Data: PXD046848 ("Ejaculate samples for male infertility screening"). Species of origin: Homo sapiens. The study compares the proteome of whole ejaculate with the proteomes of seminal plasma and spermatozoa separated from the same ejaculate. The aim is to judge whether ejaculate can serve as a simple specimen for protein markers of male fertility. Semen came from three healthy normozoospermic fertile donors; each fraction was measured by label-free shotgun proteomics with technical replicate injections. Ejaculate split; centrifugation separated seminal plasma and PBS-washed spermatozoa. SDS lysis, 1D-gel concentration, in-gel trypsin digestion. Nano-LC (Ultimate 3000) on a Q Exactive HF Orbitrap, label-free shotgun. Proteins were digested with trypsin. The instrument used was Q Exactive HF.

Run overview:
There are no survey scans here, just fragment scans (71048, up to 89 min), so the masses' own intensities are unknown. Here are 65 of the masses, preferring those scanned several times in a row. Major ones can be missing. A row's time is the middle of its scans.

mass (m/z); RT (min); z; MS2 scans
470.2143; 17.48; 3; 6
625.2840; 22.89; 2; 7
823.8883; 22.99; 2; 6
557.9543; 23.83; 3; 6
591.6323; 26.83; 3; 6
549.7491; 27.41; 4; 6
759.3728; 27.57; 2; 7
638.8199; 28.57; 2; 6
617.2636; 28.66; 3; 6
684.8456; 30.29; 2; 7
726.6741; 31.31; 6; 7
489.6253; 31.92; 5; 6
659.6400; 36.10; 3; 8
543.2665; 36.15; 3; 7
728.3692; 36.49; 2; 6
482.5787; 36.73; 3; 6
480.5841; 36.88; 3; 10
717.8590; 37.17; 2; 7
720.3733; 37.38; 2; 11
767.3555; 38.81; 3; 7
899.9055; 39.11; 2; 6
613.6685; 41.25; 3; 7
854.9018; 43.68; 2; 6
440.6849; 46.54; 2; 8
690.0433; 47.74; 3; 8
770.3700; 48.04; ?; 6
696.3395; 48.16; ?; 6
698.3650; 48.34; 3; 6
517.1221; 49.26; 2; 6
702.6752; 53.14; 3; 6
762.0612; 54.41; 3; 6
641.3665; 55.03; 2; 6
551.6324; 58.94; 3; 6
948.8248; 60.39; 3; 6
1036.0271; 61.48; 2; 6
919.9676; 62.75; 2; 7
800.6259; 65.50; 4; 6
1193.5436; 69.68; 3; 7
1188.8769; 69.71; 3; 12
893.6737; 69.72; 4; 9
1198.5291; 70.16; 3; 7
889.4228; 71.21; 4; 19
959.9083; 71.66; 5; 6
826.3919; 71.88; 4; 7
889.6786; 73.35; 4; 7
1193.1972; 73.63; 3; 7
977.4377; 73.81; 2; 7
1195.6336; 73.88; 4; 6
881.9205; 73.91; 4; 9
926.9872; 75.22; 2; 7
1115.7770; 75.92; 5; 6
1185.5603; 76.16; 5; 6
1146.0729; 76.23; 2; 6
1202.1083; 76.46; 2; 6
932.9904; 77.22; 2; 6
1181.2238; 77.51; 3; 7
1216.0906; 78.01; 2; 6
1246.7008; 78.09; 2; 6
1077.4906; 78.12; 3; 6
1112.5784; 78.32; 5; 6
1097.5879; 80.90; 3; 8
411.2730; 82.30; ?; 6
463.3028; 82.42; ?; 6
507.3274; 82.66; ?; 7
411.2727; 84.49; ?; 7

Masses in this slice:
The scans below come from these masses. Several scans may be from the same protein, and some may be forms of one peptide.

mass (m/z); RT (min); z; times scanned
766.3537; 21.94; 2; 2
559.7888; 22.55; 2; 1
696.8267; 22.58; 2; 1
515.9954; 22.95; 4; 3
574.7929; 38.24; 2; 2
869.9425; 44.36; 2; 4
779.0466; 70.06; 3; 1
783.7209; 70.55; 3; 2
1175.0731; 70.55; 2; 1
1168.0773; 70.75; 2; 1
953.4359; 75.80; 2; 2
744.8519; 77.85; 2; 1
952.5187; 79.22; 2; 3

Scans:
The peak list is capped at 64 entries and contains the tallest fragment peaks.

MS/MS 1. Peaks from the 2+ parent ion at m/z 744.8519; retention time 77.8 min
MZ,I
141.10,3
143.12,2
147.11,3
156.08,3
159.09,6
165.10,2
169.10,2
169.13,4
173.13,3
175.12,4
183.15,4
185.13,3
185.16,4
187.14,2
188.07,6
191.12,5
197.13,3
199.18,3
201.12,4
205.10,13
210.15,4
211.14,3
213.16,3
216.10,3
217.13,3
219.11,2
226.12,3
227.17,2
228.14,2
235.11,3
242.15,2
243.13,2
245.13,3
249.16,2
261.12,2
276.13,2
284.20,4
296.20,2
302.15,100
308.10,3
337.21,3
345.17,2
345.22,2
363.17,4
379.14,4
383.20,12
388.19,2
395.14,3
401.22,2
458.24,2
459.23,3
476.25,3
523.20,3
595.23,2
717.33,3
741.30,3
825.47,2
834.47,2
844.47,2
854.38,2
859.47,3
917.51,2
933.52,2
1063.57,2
Best match: AFC(+57.02)SFQIYAVPW
Probability correct: 99%
Protein: Cystatin-C (CST3, P01034)
Explained peaks: y2 at 302.15, y1 at 205.10, y3-H2O at 383.20, imm W at 159.09, a2 at 191.12, b3 at 379.14, SFQ internal at 363.17, VP-CO internal at 169.13, C(+57.02)SFQ internal at 523.20, b6 at 741.30, SF internal at 235.11, FC(+57.02) internal at 308.10, VP internal at 197.13, SFQI internal at 476.25, FC(+57.02)S internal at 395.14, QI internal at 242.15, b2 at 219.11, FQ internal at 276.13, b7 at 854.38, b5-H2O at 595.23, y3 at 401.22

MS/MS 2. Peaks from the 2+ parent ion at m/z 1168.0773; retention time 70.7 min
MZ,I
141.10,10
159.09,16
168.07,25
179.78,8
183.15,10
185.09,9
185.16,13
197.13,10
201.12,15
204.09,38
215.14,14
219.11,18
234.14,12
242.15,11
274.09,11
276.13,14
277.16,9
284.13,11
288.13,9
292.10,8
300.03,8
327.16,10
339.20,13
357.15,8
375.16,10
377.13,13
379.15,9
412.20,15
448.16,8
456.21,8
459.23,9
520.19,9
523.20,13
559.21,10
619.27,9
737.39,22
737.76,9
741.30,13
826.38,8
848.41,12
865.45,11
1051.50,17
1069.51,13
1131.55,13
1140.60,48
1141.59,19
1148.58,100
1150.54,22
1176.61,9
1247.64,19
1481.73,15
Relative to scan 1, the neutral mass is about 846.45 Da heavier. Shared peaks include that scan's b2, b3 and b6. Moved by the same mass: scan 1's y2 to 1148.58 (y10 here), y3 to 1247.64 (y11 here).
Best match: AFC(+57.02)SFQIYAVPWQGTMTLSK
Probability correct: 90%
Protein: Cystatin-C (CST3, P01034)
Explained peaks: y10 at 1148.58, y7 at 737.39, y11 at 1247.64, b2 at 219.11, imm W at 159.09, y13 at 1481.73, PWQ internal at 412.20, b6 at 741.30, C(+57.02)SFQ internal at 523.20, y10-NH3 at 1131.55, y8-NH3 at 848.41, y2 at 234.14, y8 at 865.45, b3 at 379.15, b4-H2O at 448.16

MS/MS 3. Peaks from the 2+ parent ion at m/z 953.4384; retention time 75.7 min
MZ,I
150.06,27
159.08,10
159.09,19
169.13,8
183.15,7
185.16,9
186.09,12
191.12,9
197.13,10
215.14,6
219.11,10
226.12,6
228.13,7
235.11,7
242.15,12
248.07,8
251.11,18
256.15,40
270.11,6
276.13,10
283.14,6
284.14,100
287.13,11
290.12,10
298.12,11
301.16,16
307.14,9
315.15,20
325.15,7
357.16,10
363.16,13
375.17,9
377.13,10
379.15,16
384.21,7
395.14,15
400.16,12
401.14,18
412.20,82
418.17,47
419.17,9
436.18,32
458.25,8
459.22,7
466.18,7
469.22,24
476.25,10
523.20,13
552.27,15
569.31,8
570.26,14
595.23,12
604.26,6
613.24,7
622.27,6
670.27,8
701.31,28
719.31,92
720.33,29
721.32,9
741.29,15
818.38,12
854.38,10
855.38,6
Compared with scan 1, this peptide measures about 417.17 Da heavier. The peaks in common include that scan's b2, b3, b6 and b7. Moved by the same mass: scan 1's y1 to 622.27 (y5 here), y2 to 719.31 (y6 here), y3 to 818.38 (y7 here).
Best match: AFC(+57.02)SFQIYAVPWQGTM
Probability correct: 99%
Protein: Cystatin-C (CST3, P01034)
Explained peaks: y6 at 719.31, y4-H2O at 418.17, y4 at 436.18, y6-H2O at 701.31, y1 at 150.06, PWQG internal at 469.22, imm W at 159.09, y2 at 251.11, b3 at 379.15, b6 at 741.29, FC(+57.02)S internal at 395.14, PWQGT internal at 570.26, C(+57.02)SFQ internal at 523.20, SFQ internal at 363.16, b5-H2O at 595.23, y7 at 818.38, QGT internal at 287.13, FC(+57.02)S-H2O internal at 377.13, b2 at 219.11, y3-H2O at 290.12, b7 at 854.38, SFQI internal at 476.25, a2 at 191.12, b4 at 466.18, b5 at 613.24, y5 at 622.27, y5-H2O at 604.26

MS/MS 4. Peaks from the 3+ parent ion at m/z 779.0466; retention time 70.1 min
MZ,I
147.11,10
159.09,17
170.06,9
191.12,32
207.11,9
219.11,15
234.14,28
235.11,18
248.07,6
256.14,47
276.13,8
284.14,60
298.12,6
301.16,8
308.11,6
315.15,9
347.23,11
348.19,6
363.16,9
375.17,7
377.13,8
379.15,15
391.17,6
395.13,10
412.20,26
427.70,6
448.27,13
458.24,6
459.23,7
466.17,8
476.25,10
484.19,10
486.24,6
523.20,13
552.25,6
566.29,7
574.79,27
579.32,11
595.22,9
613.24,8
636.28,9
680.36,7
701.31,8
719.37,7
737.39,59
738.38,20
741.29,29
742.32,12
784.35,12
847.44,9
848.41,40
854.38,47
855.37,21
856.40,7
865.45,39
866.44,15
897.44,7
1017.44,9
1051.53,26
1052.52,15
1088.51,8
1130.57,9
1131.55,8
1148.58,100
Same neutral mass as scan 2, in a different charge state. The peaks in common include that scan's b2, b3, b6, y2, y7, y8 and y10.
Best match: AFC(+57.02)SFQIYAVPWQGTMTLSK
Probability correct: 99%
Protein: Cystatin-C (CST3, P01034)
Explained peaks: y10 at 1148.58, PW internal at 284.14, y7 at 737.39, PW-CO internal at 256.14, b7 at 854.38, y8-NH3 at 848.41, y8 at 865.45, a2 at 191.12, b6 at 741.29, y2 at 234.14, y10^2 at 574.79, y9 at 1051.53, SF internal at 235.11, imm W at 159.09, b2 at 219.11, b3 at 379.15, y4 at 448.27, C(+57.02)SFQ internal at 523.20, y3 at 347.23, y5 at 579.32, y1 at 147.11, b8 at 1017.44, y8-H2O at 847.44, WQ internal at 315.15, y10-H2O at 1130.57, SF-CO internal at 207.11, SFQ internal at 363.16, b5-H2O at 595.22, b5 at 613.24, PWQGTM internal at 701.31, y10-NH3 at 1131.55, b4 at 466.17, FQ internal at 276.13, y6 at 680.36, y7-H2O at 719.37, C(+57.02)S internal at 248.07, IYA internal at 348.19

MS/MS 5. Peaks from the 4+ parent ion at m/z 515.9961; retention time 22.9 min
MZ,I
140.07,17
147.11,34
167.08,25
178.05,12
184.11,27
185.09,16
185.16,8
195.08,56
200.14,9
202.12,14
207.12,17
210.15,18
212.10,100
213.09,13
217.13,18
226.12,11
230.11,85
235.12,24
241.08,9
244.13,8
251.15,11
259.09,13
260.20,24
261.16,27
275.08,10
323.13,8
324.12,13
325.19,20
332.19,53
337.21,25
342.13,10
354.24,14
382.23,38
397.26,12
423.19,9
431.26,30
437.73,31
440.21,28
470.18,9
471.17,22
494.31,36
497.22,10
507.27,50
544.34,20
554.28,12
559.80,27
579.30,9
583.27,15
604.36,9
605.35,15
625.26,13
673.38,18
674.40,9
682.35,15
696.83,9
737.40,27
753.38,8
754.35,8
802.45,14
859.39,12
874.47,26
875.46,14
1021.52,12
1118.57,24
Best match: TQPNLDNC(+57.02)PFHDQPHLK
Probability correct: 99%
Protein: Cystatin-C (CST3, P01034)
Explained peaks: b2-H2O at 212.10, b2 at 230.11, y4 at 494.31, y1 at 147.11, y7^2 at 437.73, PNLD internal at 440.21, y9^2 at 559.80, y6 at 737.40, y7 at 874.47, y2 at 260.20, y9 at 1118.57, PNL internal at 325.19, y5-NH3 at 605.35, a2 at 202.12, b2-NH3 at 213.09, y8 at 1021.52, y14-NH3^2 at 859.39, y3 at 397.26, y11^2 at 696.83, y12^2 at 754.35

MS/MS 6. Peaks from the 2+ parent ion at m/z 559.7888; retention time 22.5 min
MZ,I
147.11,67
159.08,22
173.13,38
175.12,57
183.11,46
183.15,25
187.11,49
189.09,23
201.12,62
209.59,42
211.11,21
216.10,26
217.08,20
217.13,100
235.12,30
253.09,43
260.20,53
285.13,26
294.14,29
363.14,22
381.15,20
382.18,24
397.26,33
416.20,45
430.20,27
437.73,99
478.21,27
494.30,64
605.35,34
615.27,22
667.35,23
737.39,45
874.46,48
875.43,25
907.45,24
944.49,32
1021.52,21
Compared with scan 5, the neutral mass is about 942.39 Da lighter. Recurring here: scan 5's y1, y2, y3, y4, y6, y7, y7^2 and y8.
Best match: PFHDQPHLK
Probability correct: 99%
Protein: Cystatin-C (CST3, P01034)
Explained peaks: a2 at 217.13, y7^2 at 437.73, y1 at 147.11, y4 at 494.30, y2 at 260.20, y7 at 874.46, y6 at 737.39, HD internal at 253.09, y5-NH3 at 605.35, y3 at 397.26, PH internal at 235.12, HDQP internal at 478.21, b7^2 at 430.20, FH internal at 285.13, b3 at 382.18, y8 at 1021.52, HDQ internal at 381.15

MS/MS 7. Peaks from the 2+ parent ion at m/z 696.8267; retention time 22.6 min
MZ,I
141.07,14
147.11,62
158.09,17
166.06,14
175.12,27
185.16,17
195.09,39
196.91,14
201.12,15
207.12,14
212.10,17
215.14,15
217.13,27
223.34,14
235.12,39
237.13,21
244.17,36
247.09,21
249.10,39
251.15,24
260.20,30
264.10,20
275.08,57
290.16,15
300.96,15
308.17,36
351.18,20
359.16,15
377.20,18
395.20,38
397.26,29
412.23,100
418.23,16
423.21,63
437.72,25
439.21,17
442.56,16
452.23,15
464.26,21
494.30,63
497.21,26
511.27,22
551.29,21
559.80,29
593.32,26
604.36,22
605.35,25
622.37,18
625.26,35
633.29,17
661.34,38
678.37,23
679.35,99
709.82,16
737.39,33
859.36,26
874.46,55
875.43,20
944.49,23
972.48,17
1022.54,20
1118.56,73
Against scan 6, the neutral mass is about 274.08 Da heavier. Recurring here: that scan's y1, y2, y3, y4, y6, y7 and y7^2.
Best match: NC(+57.02)PFHDQPHLK
Probability correct: 99%
Protein: Cystatin-C (CST3, P01034)
Explained peaks: y9 at 1118.56, y4 at 494.30, y1 at 147.11, b2 at 275.08, y7 at 874.46, y6 at 737.39, y2 at 260.20, y3 at 397.26, y9^2 at 559.80, y7^2 at 437.72, y5-NH3 at 605.35, y8^2 at 511.27, a2 at 247.09, y5 at 622.37

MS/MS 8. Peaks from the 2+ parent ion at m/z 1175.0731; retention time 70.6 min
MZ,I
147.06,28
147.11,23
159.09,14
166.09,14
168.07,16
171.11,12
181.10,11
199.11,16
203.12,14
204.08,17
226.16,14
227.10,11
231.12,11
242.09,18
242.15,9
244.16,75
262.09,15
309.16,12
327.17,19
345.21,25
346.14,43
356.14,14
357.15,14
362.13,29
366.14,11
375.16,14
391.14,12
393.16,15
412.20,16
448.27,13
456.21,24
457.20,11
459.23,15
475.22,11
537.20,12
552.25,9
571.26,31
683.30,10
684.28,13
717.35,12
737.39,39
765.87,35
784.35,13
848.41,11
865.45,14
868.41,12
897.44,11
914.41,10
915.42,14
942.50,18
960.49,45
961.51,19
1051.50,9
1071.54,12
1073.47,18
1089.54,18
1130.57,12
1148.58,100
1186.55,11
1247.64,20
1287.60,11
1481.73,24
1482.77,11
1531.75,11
Best match: AFC(+71.04)SFQIYAVPWQGTMTLSK
Probability correct: 35%
Protein: Cystatin-C (CST3, P01034), if the peptide is right
Explained peaks: y10 at 1148.58, y7 at 737.39, y13 at 1481.73, y1 at 147.11, y11 at 1247.64, PWQ internal at 412.20, b3 at 393.16, y8 at 865.45, imm W at 159.09, y4 at 448.27, b7 at 868.41, y10-H2O at 1130.57, y8-NH3 at 848.41

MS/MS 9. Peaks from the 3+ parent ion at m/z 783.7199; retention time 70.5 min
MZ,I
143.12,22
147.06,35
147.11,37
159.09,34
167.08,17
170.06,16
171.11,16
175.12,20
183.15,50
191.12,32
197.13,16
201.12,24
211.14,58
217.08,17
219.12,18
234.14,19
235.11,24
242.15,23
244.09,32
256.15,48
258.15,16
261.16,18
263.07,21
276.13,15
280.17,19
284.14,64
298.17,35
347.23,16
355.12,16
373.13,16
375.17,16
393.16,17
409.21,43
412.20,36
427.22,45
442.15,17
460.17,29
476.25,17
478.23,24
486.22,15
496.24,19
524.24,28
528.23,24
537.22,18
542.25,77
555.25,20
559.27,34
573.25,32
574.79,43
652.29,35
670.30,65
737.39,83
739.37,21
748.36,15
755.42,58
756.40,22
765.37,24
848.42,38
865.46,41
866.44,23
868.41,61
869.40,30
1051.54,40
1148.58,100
Compared with scan 2, this peptide measures about 14.00 Da heavier. Shared peaks include that scan's b2, y2, y7, y8 and y10.
Best match: AFC(+71.04)SFQIYAVPWQGTMTLSK
Probability correct: 90%
Protein: Cystatin-C (CST3, P01034)
Explained peaks: y10 at 1148.58, y7 at 737.39, b7 at 868.41, y10^2 at 574.79, y8 at 865.46, y9 at 1051.54, y8-NH3 at 848.42, y1 at 147.11, PWQ internal at 412.20, imm W at 159.09, a2 at 191.12, y2 at 234.14, b2 at 219.12, C(+71.04)SFQ internal at 537.22, b3 at 393.16, y3 at 347.23

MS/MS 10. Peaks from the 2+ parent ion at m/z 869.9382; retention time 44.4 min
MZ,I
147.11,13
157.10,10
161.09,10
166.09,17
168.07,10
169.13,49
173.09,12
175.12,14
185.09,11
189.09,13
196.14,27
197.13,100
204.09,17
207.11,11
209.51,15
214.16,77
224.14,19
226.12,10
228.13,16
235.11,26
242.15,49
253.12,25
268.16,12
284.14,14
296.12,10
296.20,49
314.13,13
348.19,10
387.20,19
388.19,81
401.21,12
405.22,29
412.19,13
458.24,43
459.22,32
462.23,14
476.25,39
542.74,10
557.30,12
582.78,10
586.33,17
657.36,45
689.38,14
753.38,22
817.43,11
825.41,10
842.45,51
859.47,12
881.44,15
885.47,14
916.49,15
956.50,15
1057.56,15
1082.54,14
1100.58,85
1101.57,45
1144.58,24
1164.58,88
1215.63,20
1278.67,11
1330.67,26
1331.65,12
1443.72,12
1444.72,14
Best match: QIYAVPWQGTM(+15.99)TLSK
Probability correct: 99%
Protein: Cystatin-C (CST3, P01034)
Explained peaks: y10 at 1164.58, b3-NH3 at 388.19, a2 at 214.16, b2 at 242.15, b4-H2O at 458.24, b4 at 476.25, b4-NH3 at 459.22, b3 at 405.22, b10 at 1144.58, y7 at 753.38, b2-H2O at 224.14, b3-H2O at 387.20, y8 at 881.44, y7-CH4SO at 689.38, y1 at 147.11, b5-H2O at 557.30, AVP internal at 268.16, IYA internal at 348.19, y10^2 at 582.78

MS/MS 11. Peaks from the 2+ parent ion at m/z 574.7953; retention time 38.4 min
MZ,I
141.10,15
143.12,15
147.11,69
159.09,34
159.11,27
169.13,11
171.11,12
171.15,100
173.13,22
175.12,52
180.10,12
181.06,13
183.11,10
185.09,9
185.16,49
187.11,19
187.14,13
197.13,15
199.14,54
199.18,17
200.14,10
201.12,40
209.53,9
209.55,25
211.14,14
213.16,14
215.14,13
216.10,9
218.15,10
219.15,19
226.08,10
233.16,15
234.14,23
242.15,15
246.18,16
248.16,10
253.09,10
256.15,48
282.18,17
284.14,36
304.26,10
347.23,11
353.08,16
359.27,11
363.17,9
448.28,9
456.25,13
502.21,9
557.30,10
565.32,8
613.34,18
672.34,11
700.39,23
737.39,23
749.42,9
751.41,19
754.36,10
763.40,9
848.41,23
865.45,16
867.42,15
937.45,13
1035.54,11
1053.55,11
Against scan 4, the neutral mass is about 1186.54 Da lighter. The peaks in common include scan 4's y1, y2, y3, y4, y7 and y8.
Best match: PWQGTMTLSK
Probability correct: 99%
Protein: Cystatin-C (CST3, P01034)
Explained peaks: y1 at 147.11, a2 at 256.15, b2 at 284.14, imm W at 159.09, y8-NH3 at 848.41, y7 at 737.39, y2 at 234.14, y8 at 865.45, y3 at 347.23, y4 at 448.28

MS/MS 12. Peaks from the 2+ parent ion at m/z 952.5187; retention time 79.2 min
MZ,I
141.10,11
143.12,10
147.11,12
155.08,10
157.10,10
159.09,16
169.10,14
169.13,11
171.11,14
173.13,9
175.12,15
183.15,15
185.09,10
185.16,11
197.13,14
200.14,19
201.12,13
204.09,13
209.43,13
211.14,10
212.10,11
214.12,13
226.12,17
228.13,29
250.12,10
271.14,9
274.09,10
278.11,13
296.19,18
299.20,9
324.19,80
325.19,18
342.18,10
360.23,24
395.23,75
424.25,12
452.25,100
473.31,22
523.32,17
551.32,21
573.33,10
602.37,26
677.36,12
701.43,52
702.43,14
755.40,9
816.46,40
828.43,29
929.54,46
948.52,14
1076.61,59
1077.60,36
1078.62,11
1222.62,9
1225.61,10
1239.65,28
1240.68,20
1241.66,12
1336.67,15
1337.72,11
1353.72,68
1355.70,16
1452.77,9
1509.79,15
Best match: no peptide assigned

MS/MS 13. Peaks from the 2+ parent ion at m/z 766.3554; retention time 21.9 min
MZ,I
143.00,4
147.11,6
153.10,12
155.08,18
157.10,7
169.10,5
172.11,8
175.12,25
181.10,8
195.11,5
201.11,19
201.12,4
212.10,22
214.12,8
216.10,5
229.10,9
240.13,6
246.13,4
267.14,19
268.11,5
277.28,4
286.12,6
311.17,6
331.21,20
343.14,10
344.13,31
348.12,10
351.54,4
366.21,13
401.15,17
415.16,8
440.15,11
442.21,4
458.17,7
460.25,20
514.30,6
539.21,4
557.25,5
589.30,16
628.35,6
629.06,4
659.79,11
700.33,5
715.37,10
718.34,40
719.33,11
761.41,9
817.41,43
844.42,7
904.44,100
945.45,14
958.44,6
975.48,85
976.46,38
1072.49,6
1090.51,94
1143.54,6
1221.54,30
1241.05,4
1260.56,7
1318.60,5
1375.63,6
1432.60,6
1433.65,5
Best match: VGGPMDASVEEEGVR
Probability correct: 99%
Protein: Cystatin-C (CST3, P01034)
Explained peaks: y8 at 904.44, y10 at 1090.51, y9 at 975.48, y7 at 817.41, y6 at 718.34, PMD internal at 344.13, y11 at 1221.54, y1 at 175.12, GGP internal at 212.10, y4 at 460.25, y3 at 331.21, PM-CO internal at 201.11, GP internal at 155.08, y5 at 589.30, y12^2 at 659.79, GGPM internal at 343.14, PM internal at 229.10, PMDA internal at 415.16, b3 at 214.12, b2 at 157.10, y13 at 1375.63, y9-NH3 at 958.44, b4 at 311.17, y10-H2O at 1072.49, y6-H2O at 700.33, y12 at 1318.60, b6 at 557.25, b5 at 442.21

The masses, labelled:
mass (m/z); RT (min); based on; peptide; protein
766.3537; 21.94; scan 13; VGGPMDASVEEEGVR; CST3
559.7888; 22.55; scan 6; PFHDQPHLK; CST3
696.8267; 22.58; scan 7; NC(+57.02)PFHDQPHLK; CST3
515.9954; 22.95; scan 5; TQPNLDNC(+57.02)PFHDQPHLK; CST3
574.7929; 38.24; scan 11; PWQGTMTLSK; CST3
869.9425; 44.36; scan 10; QIYAVPWQGTM(+15.99)TLSK; CST3
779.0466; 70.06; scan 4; AFC(+57.02)SFQIYAVPWQGTMTLSK; CST3
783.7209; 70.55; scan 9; AFC(+71.04)SFQIYAVPWQGTMTLSK; CST3
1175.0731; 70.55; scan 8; AFC(+71.04)SFQIYAVPWQGTMTLSK (only a guess); CST3, if the peptide is right
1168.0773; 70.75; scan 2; AFC(+57.02)SFQIYAVPWQGTMTLSK; CST3
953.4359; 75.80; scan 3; AFC(+57.02)SFQIYAVPWQGTM; CST3
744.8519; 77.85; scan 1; AFC(+57.02)SFQIYAVPW; CST3
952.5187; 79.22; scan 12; not assigned; -

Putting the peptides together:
- Scans 1, 2, 3, 4, 5, 6, 7, 9, 10, 11 and 13: 9 peptides of Cystatin-C (CST3, P01034). These scans cover residues 36-50, 102-118 and 121-140 of its 146 residues. Scan 8 may belong here too.